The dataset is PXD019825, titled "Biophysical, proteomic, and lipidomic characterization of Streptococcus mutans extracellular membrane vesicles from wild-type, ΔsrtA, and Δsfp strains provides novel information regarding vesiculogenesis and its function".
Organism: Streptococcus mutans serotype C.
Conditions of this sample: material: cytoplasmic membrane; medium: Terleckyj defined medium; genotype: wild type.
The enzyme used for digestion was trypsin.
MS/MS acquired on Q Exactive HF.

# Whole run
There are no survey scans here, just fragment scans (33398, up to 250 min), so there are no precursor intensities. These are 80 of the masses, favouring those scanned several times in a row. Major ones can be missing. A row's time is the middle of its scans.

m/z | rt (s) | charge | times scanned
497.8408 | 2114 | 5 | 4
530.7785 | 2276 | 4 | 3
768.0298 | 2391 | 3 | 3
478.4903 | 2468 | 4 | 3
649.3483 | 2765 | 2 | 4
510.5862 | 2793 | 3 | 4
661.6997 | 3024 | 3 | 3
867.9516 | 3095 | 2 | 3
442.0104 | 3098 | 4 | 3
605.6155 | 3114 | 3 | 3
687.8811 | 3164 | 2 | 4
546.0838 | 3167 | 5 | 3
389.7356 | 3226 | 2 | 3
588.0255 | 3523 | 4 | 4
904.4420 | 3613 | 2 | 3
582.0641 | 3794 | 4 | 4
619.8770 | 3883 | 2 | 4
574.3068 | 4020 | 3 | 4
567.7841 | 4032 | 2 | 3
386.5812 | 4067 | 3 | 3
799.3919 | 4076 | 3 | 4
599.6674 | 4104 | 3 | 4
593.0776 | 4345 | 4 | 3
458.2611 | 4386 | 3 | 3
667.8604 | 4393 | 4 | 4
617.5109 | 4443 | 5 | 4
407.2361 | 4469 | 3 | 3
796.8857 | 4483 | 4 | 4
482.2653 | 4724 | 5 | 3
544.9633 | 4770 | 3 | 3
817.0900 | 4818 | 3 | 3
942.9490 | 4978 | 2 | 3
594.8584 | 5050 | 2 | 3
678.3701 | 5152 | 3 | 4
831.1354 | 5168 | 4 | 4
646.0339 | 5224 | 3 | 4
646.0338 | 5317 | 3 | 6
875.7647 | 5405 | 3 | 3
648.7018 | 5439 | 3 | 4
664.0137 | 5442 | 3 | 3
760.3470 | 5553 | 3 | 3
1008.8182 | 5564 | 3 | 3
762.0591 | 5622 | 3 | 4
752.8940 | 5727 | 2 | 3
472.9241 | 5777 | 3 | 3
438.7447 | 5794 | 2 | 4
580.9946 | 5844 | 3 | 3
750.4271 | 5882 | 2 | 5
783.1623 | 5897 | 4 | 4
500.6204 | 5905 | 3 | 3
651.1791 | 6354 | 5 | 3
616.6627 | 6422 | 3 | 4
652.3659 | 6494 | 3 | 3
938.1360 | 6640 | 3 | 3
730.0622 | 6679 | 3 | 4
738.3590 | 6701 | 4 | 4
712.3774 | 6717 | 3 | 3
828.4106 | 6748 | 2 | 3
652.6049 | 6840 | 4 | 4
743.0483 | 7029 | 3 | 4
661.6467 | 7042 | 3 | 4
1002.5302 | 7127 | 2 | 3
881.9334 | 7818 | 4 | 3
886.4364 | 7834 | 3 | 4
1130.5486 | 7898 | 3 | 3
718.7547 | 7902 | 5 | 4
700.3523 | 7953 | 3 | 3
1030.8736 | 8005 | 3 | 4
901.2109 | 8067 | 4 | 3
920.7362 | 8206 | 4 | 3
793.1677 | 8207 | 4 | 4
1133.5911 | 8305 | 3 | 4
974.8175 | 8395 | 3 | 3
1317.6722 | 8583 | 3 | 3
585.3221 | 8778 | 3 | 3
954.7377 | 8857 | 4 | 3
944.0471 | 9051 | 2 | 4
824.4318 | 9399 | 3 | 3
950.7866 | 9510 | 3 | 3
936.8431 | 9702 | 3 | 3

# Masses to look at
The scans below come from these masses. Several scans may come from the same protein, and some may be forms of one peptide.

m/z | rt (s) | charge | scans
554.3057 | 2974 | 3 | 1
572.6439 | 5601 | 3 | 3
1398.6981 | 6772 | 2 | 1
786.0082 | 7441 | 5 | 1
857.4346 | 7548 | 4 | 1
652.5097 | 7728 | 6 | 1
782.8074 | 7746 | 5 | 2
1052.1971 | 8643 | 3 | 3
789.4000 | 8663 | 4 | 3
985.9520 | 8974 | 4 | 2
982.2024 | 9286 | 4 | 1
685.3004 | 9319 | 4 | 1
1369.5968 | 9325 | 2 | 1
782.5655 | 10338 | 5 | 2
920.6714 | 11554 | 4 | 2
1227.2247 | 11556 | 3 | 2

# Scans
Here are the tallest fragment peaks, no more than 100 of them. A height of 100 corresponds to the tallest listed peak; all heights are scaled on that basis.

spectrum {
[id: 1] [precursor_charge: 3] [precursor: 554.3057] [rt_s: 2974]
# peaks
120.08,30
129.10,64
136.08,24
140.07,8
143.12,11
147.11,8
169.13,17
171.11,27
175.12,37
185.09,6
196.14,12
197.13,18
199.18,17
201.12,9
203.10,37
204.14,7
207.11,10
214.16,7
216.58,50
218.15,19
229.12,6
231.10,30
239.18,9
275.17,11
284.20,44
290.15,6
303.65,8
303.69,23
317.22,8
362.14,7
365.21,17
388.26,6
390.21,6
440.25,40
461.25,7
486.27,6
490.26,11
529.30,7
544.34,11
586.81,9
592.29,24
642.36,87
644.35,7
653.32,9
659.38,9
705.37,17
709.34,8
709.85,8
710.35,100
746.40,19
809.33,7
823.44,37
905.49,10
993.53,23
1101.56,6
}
Peaks accounted for: 147.11 y1, 218.15 y2, 317.22 y3, 388.26 y4, 544.34 y6, 659.38 y7, 746.40 y8, 231.10 b2, 362.14 b3, 129.10 y1-H2O, 201.12 y2-NH3, 642.36 y7-NH3, 203.10 a2
Matches: {"TEMLKGIAASDGVAVAK": 0.90}
From: Phosphoenolpyruvate-protein phosphotransferase (ptsI, P45595)
Probably mixed in: MHNEEVSMLMATNR (3+, m/z 554.92): 175.12 y1, 390.21 y3, 461.25 y4, 592.29 y5, 705.37 y6

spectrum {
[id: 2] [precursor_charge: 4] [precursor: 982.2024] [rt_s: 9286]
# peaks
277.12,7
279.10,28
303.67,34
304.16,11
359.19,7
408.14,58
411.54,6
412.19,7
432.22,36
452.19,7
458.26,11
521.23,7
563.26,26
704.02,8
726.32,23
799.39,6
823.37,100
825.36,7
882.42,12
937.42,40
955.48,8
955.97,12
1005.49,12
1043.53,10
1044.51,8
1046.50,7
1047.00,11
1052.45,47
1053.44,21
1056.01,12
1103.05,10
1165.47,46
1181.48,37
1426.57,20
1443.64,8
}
Peaks accounted for: 304.16 y2, 432.22 y3, 563.26 y4, 726.32 y5, 823.37 y6, 412.19 y6^2, 937.42 y7, 1052.45 y8, 1181.48 y9, 1426.57 y11, 359.19 b3, 458.26 b4, 1044.51 b10, 882.42 b16^2, 955.97 b17^2, 1005.49 b18^2, 1056.01 b19^2, 1047.00 b19-H2O^2, 277.12 int. FE
Matches: {"TKEVN[+0.9840]AESALKEVTDM[+15.9949]FVTLFENMEDNPYMQER": 0.85}
From: Phosphoenolpyruvate-protein phosphotransferase (ptsI, P45595)

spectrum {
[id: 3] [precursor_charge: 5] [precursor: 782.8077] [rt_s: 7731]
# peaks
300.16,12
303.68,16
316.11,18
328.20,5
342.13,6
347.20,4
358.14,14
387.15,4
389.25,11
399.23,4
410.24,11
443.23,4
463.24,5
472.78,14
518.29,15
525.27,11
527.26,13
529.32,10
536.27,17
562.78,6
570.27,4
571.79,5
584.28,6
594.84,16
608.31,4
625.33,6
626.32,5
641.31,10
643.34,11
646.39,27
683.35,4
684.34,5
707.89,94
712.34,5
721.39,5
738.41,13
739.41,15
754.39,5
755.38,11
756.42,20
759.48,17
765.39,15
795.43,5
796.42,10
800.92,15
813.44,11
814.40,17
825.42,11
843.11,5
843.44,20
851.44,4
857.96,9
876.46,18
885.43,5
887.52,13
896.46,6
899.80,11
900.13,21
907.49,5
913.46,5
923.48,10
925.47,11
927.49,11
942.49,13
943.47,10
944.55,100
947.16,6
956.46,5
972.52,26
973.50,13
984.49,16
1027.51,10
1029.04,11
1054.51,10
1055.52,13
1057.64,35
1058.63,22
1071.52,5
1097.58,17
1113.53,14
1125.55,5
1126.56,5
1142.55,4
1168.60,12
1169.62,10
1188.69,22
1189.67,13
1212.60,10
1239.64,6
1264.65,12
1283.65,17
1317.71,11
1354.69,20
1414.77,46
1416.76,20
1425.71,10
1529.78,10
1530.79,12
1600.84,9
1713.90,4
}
Peaks accounted for: 389.25 y3, 518.29 y4, 646.39 y5, 759.48 y6, 887.52 y7, 944.55 y8, 472.78 y8^2, 1057.64 y9, 529.32 y9^2, 1188.69 y10, 594.84 y10^2, 1317.71 y11, 1414.77 y12, 707.89 y12^2, 1529.78 y13, 765.39 y13^2, 1600.84 y14, 800.92 y14^2, 1713.90 y15, 972.52 y17^2, 1029.04 y18^2, 1097.58 y19^2, 843.11 y22^3, 899.80 y24^3, 923.48 y25^3, 947.16 y26^3, 328.20 b3, 643.34 b6, 756.42 b7, 813.44 b8, 942.49 b9, 1071.52 b10, 536.27 b10^2, 1142.55 b11, 571.79 b11^2, 1530.79 b15, 410.24 b4-NH3, 525.27 b5-NH3, 625.33 b6-H2O, 626.32 b6-NH3, 738.41 b7-H2O, 739.41 b7-NH3, 795.43 b8-H2O, 796.42 b8-NH3, 925.47 b9-NH3, 463.24 b9-NH3^2, 1054.51 b10-NH3, 527.26 b10-H2O^2, 1125.55 b11-NH3, 562.78 b11-H2O^2, 683.35 b14-H2O^2, 814.40 b16-H2O^2, 1239.64 b24-H2O^2, 300.16 int. LGE, 316.11 int. GEE, 342.13 int. DPE, 358.14 int. PEM, 387.15 int. GEEA, 900.13 y24^3 isotope
Matches: {"QKAVDTLGEEAAAVFDAHLMVLADPEMIGQIKETIR": 0.99}
From: Phosphoenolpyruvate-protein phosphotransferase (ptsI, P45595)

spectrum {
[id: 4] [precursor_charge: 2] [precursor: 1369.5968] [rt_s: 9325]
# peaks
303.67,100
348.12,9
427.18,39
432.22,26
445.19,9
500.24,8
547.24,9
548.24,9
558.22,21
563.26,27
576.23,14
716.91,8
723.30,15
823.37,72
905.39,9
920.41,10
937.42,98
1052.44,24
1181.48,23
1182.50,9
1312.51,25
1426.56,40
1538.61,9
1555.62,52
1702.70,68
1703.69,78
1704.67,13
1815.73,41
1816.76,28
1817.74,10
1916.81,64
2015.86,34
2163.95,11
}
Compared with scan 2, this peptide measures about 1187.60 Da lighter. Recurring here: that scan's y3, y4, y6, y7, y8, y9 and y11.
Peaks accounted for: 432.22 y3, 563.26 y4, 823.37 y6, 937.42 y7, 1052.44 y8, 1181.48 y9, 1312.51 y10, 1426.56 y11, 1555.62 y12, 1702.70 y13, 1815.73 y14, 1916.81 y15, 2015.86 y16, 445.19 b4, 576.23 b5, 723.30 b6, 920.41 y7-NH3, 1538.61 y12-NH3, 427.18 b4-H2O, 558.22 b5-H2O, 548.24 a5, 348.12 int. TDM
Matches: {"EVTDMFVTLFENMEDNPYMQER": 0.99}
From: Phosphoenolpyruvate-protein phosphotransferase (ptsI, P45595)

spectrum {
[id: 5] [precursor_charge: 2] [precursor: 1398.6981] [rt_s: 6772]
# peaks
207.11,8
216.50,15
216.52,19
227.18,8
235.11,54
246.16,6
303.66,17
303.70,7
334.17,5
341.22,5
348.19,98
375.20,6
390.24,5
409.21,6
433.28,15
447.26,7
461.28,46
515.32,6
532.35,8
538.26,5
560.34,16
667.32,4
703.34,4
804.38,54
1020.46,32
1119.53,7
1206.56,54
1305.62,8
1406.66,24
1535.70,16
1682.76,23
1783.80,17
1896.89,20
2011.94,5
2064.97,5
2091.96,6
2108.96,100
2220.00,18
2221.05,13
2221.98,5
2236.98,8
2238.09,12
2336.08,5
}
Peaks accounted for: 246.16 y2, 375.20 y3, 703.34 y6, 804.38 y7, 1020.46 y9, 1119.53 y10, 1206.56 y11, 1305.62 y12, 1406.66 y13, 1535.70 y14, 1682.76 y15, 1783.80 y16, 1896.89 y17, 2011.94 y18, 2108.96 y19, 2336.08 y21, 235.11 b2, 348.19 b3, 461.28 b4, 560.34 b5, 2091.96 y19-NH3, 2220.00 y20-NH3, 207.11 a2, 433.28 a4, 532.35 a5, 227.18 int. LL, 341.22 int. LVQ
Matches: {"AYLLVQPDLTFETVSVTDTQAEEAR": 0.99}
From: Phosphoenolpyruvate-protein phosphotransferase (ptsI, P45595)

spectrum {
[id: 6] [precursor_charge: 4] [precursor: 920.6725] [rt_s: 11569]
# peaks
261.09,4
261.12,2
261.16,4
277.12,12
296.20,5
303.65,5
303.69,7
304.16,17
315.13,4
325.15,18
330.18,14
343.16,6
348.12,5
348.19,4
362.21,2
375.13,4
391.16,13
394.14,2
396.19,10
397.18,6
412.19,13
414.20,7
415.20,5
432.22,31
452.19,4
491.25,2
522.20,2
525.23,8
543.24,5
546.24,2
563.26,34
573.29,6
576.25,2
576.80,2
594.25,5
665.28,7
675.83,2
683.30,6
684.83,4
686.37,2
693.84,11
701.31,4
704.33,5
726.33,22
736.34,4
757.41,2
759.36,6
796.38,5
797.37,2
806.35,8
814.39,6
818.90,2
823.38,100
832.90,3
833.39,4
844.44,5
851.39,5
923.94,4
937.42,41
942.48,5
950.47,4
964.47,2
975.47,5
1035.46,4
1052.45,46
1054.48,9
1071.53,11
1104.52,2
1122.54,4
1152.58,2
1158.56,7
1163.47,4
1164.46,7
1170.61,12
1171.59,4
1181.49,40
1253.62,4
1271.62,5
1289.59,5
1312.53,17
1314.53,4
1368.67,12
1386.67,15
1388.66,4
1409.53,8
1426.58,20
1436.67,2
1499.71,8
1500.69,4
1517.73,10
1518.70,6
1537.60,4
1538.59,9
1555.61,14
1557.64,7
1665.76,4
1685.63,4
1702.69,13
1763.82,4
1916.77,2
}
Against scan 4, the neutral mass is about 941.48 Da heavier. Shared peaks include that scan's y6, y7, y8, y9, y10, y11, y12 and y13. Moved by the same mass: that scan's b4 to 1386.67 (b13 here), b5 to 1517.73 (b14 here).
Peaks accounted for: 304.16 y2, 432.22 y3, 563.26 y4, 726.33 y5, 823.38 y6, 412.19 y6^2, 937.42 y7, 1052.45 y8, 1181.49 y9, 1312.53 y10, 1426.58 y11, 1555.61 y12, 1702.69 y13, 343.16 b3, 414.20 b4, 543.24 b5, 701.31 b7, 814.39 b8, 942.48 b9, 1071.53 b10, 1170.61 b11, 1386.67 b13, 693.84 b13^2, 1517.73 b14, 759.36 b14^2, 832.90 b15^2, 415.20 y3-NH3, 546.24 y4-NH3, 806.35 y6-NH3, 1164.46 y9-NH3, 1537.60 y12-H2O, 1538.59 y12-NH3, 325.15 b3-H2O, 396.19 b4-H2O, 525.23 b5-H2O, 683.30 b7-H2O, 796.38 b8-H2O, 797.37 b8-NH3, 1152.58 b11-H2O, 576.80 b11-H2O^2, 1368.67 b13-H2O, 684.83 b13-H2O^2, 1499.71 b14-H2O, 1500.69 b14-NH3, 923.94 b17-H2O^2, 261.09 int. ME, 261.12 int. PY, 261.16 int. LF, 277.12 int. FE, 315.13 int. NAE, 330.18 int. FVT-H2O, 348.12 int. TDM, 348.19 int. FVT, 362.21 int. TLF, 375.13 int. ENM, 391.16 int. FEN, 394.14 int. DMF, 491.25 int. TLFE, 522.20 int. FENM, 833.39 b15^2 isotope
Matches: {"EVNAESALKEVTDMFVTLFENMEDNPYMQER": 0.99}
From: Phosphoenolpyruvate-protein phosphotransferase (ptsI, P45595)

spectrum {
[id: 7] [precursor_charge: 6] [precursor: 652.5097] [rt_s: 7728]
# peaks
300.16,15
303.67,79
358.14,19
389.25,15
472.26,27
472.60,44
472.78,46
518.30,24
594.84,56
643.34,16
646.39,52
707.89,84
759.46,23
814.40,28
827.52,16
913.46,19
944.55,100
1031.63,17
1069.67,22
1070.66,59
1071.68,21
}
The same neutral mass as scan 3, in a different charge state and at about the same time. Shared peaks include scan 3's y3, y4, y5, y6, y8, y8^2, y10^2 and y12^2.
Peaks accounted for: 389.25 y3, 518.30 y4, 646.39 y5, 759.46 y6, 944.55 y8, 472.78 y8^2, 594.84 y10^2, 707.89 y12^2, 472.26 y12^3, 643.34 b6, 814.40 b16-H2O^2, 300.16 int. LGE, 358.14 int. PEM, 472.60 y12^3 isotope
Matches: {"QKAVDTLGEEAAAVFDAHLMVLADPEMIGQIKETIR": 0.60}
From: Phosphoenolpyruvate-protein phosphotransferase (ptsI, P45595), if the peptide is right

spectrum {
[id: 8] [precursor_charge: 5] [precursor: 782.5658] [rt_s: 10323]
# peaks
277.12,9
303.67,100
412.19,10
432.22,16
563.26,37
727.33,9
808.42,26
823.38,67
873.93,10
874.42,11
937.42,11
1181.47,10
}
Compared with scan 6, the neutral mass is about 229.13 Da heavier. The peaks in common include scan 6's y3, y4, y6, y6^2, y7 and y9. Moved by the same mass, divided by the ion's charge: that scan's b13^2 to 808.42 (b15^2 here), b14^2 to 873.93 (b16^2 here).
Peaks accounted for: 432.22 y3, 563.26 y4, 823.38 y6, 412.19 y6^2, 937.42 y7, 1181.47 y9, 808.42 b15^2, 873.93 b16^2, 277.12 int. FE
Matches: {"TKEVNAESALKEVTDMFVTLFENMEDNPYMQER": 0.60}
From: Phosphoenolpyruvate-protein phosphotransferase (ptsI, P45595), if the peptide is right

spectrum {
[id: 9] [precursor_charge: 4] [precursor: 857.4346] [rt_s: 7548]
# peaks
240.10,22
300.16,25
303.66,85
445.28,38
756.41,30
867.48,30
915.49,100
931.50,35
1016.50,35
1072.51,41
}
Peaks accounted for: 445.28 y4, 915.49 y8, 756.41 b7, 300.16 int. LGE
Matches: {"QKAVDTLGEEAAAVFDAHLM[+15.9949]VLADPEMIGQIK": 0.50, "QKAVDTLGEEAAAVFDAHLMVLADPEM[+15.9949]IGQIK": 0.10}
These differ only in where the modification sits.
From: Phosphoenolpyruvate-protein phosphotransferase (ptsI, P45595), if the peptide is right

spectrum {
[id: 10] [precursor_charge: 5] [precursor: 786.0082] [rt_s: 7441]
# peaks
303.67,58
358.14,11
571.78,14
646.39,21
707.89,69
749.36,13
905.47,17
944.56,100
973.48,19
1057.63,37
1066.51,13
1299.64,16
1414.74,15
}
Compared with scan 3, the neutral mass is about 16.00 Da heavier. Shared peaks include scan 3's b11^2, y5, y8, y9, y12 and y12^2.
Peaks accounted for: 646.39 y5, 944.56 y8, 1057.63 y9, 1414.74 y12, 707.89 y12^2, 571.78 b11^2, 358.14 int. PEM
Matches: {"QKAVDTLGEEAAAVFDAHLM[+15.9949]VLADPEMIGQIKETIR": 0.60}
From: Phosphoenolpyruvate-protein phosphotransferase (ptsI, P45595), if the peptide is right

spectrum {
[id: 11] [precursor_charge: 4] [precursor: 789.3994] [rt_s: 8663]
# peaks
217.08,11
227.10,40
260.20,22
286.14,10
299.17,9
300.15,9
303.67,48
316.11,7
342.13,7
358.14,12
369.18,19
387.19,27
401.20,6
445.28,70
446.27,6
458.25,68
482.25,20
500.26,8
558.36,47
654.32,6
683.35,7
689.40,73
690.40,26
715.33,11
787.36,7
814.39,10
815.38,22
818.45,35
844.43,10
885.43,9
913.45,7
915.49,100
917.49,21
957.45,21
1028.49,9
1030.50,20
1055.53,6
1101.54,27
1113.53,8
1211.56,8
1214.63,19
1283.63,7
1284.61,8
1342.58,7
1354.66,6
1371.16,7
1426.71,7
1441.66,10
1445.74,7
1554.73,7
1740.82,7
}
Peaks accounted for: 260.20 y2, 445.28 y4, 558.36 y5, 689.40 y6, 818.45 y7, 915.49 y8, 458.25 y8^2, 1101.54 y10, 1214.63 y11, 286.14 b3, 387.19 b4, 500.26 b5, 815.38 b8, 957.45 b10, 1028.49 b11, 1055.53 y19-NH3^2, 1426.71 y27-NH3^2, 369.18 b4-H2O, 482.25 b5-H2O, 217.08 int. DT, 227.10 int. PE, 299.17 int. IGQ, 300.15 int. LGE, 316.11 int. GEE, 342.13 int. DPE, 358.14 int. PEM, 401.20 int. TLGE
Matches: {"AVDTLGEEAAAVFDAHLMVLADPEMIGQIK": 0.90}
From: Phosphoenolpyruvate-protein phosphotransferase (ptsI, P45595)

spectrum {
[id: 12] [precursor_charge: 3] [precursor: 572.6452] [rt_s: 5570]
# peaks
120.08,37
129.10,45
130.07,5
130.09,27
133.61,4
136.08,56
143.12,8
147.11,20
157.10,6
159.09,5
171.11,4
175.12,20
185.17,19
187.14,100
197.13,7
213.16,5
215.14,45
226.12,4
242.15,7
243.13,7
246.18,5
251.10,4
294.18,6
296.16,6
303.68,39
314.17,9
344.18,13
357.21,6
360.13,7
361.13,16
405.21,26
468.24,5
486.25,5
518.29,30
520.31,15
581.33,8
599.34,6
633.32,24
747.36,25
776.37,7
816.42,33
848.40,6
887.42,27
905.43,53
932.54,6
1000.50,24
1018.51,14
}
Peaks accounted for: 175.12 y1, 405.21 y3, 518.29 y4, 633.32 y5, 747.36 y6, 848.40 y7, 905.43 y8, 1018.51 y9, 215.14 b2, 344.18 b3, 599.34 b6, 887.42 y8-H2O, 1000.50 y9-H2O, 197.13 b2-H2O, 581.33 b6-H2O, 187.14 a2, 143.12 int. AV-CO, 171.11 int. AV, 185.17 int. VL-CO, 213.16 int. VL, 242.15 int. AAV, 243.13 int. LE, 296.16 int. EIA-H2O, 314.17 int. EIA
Matches: {"TLEIAAVLGTNDITER": 0.99}
From: Phosphoenolpyruvate-protein phosphotransferase (ptsI, P45595)

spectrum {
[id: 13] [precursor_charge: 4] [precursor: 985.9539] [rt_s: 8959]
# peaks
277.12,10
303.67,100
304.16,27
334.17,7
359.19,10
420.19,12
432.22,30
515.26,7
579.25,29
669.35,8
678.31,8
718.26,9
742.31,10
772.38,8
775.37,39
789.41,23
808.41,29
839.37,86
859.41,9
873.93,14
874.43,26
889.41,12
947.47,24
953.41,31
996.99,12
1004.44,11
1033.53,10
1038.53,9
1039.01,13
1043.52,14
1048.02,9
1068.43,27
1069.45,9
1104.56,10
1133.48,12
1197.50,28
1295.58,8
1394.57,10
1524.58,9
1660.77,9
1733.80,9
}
Compared with scan 2, the neutral mass is about 15.01 Da heavier. The peaks in common include scan 2's b3, y2 and y3.
Peaks accounted for: 304.16 y2, 432.22 y3, 579.25 y4, 742.31 y5, 839.37 y6, 420.19 y6^2, 953.41 y7, 1068.43 y8, 1197.50 y9, 1004.44 y24^3, 359.19 b3, 772.38 b7, 859.41 b8, 1043.52 b10, 808.41 b15^2, 873.93 b16^2, 947.47 b17^2, 996.99 b18^2, 515.26 y4-CH4SO, 678.31 y5-CH4SO, 775.37 y6-CH4SO, 889.41 y7-CH4SO, 1133.48 y9-CH4SO, 1038.53 b19-H2O^2, 1039.01 b19-NH3^2, 277.12 int. FE, 874.43 b16^2 isotope
Matches: {"TKEVNAESALKEVTDMFVTLFENM[+15.9949]EDNPYM[+15.9949]QER": 0.99}
From: Phosphoenolpyruvate-protein phosphotransferase (ptsI, P45595)

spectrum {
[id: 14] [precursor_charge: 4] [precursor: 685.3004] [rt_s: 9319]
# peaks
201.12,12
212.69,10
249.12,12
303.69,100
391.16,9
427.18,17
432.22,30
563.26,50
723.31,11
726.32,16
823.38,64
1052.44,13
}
The same neutral mass as scan 4, at another charge and at about the same time. Shared peaks include scan 4's b6, y3, y4, y6 and y8.
Peaks accounted for: 432.22 y3, 563.26 y4, 726.32 y5, 823.38 y6, 1052.44 y8, 723.31 b6, 427.18 b4-H2O, 201.12 a2, 391.16 int. FEN
Matches: {"EVTDMFVTLFENMEDNPYMQER": 0.90}
From: Phosphoenolpyruvate-protein phosphotransferase (ptsI, P45595)

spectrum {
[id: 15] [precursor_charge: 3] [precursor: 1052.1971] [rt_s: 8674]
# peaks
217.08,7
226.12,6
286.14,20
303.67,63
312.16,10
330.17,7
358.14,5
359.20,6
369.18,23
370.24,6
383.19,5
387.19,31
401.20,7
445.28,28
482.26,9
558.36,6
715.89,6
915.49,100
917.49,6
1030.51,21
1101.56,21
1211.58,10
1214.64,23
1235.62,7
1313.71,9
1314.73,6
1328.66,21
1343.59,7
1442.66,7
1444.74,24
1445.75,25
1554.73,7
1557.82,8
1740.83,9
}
The same neutral mass as scan 11, in a different charge state and at about the same time. Shared peaks include scan 11's b3, b4, y4, y5, y8, y10 and y11.
Peaks accounted for: 445.28 y4, 558.36 y5, 915.49 y8, 1030.51 y9, 1101.56 y10, 1214.64 y11, 1313.71 y12, 1444.74 y13, 1557.82 y14, 286.14 b3, 387.19 b4, 369.18 b4-H2O, 482.26 b5-H2O, 1442.66 b15-H2O, 217.08 int. DT, 312.16 int. DTL-H2O, 330.17 int. DTL, 401.20 int. TLGE, 1445.75 y13 isotope
Matches: {"AVDTLGEEAAAVFDAHLMVLADPEMIGQIK": 0.90}
From: Phosphoenolpyruvate-protein phosphotransferase (ptsI, P45595)

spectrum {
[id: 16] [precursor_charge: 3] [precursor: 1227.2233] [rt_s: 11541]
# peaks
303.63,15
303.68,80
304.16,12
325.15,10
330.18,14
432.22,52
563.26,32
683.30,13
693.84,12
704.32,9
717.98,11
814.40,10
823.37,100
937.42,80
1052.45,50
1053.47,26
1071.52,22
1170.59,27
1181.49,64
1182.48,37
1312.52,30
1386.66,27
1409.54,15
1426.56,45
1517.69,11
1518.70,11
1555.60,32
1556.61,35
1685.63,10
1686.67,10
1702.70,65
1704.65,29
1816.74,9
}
The same neutral mass as scan 6, at another charge and at about the same time. Recurring here: that scan's y6, y7, y8, y9, y10, y11, y12 and y13.
Peaks accounted for: 304.16 y2, 432.22 y3, 563.26 y4, 823.37 y6, 937.42 y7, 1052.45 y8, 1181.49 y9, 1312.52 y10, 1426.56 y11, 1555.60 y12, 1702.70 y13, 814.40 b8, 1071.52 b10, 1170.59 b11, 1386.66 b13, 693.84 b13^2, 1517.69 b14, 1409.54 y11-NH3, 1685.63 y13-NH3, 325.15 b3-H2O, 683.30 b7-H2O, 1518.70 b14 isotope
Matches: {"EVNAESALKEVTDMFVTLFENMEDNPYMQER": 0.99}
From: Phosphoenolpyruvate-protein phosphotransferase (ptsI, P45595)

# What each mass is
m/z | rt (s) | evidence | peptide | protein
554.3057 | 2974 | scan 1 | TEMLKGIAASDGVAVAK | ptsI
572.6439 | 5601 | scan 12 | TLEIAAVLGTNDITER | ptsI
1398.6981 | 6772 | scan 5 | AYLLVQPDLTFETVSVTDTQAEEAR | ptsI
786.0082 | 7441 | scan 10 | QKAVDTLGEEAAAVFDAHLM[+15.9949]VLADPEMIGQIKETIR (uncertain) | ptsI, if the peptide is right
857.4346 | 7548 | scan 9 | QKAVDTLGEEAAAVFDAHLM[+15.9949]VLADPEMIGQIK (only a guess) | ptsI, if the peptide is right
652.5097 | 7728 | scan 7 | QKAVDTLGEEAAAVFDAHLMVLADPEMIGQIKETIR (uncertain) | ptsI, if the peptide is right
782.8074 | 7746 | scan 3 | QKAVDTLGEEAAAVFDAHLMVLADPEMIGQIKETIR | ptsI
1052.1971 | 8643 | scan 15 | AVDTLGEEAAAVFDAHLMVLADPEMIGQIK | ptsI
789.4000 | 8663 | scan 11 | AVDTLGEEAAAVFDAHLMVLADPEMIGQIK | ptsI
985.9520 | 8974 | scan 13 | TKEVNAESALKEVTDMFVTLFENM[+15.9949]EDNPYM[+15.9949]QER | ptsI
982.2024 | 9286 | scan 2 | TKEVN[+0.9840]AESALKEVTDM[+15.9949]FVTLFENMEDNPYMQER | ptsI
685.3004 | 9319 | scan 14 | EVTDMFVTLFENMEDNPYMQER | ptsI
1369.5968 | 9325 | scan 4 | EVTDMFVTLFENMEDNPYMQER | ptsI
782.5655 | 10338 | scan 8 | TKEVNAESALKEVTDMFVTLFENMEDNPYMQER (uncertain) | ptsI, if the peptide is right
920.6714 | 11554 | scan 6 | EVNAESALKEVTDMFVTLFENMEDNPYMQER | ptsI
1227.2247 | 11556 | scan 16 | EVNAESALKEVTDMFVTLFENMEDNPYMQER | ptsI

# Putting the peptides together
- Scans 1, 2, 3, 4, 5, 6, 11, 12, 13, 14, 15 and 16: 8 peptides of Phosphoenolpyruvate-protein phosphotransferase (ptsI, P45595). These scans cover residues 2-43, 60-128 and 198-213 of its 577 residues. Scans 7, 8, 9 and 10 may belong here too.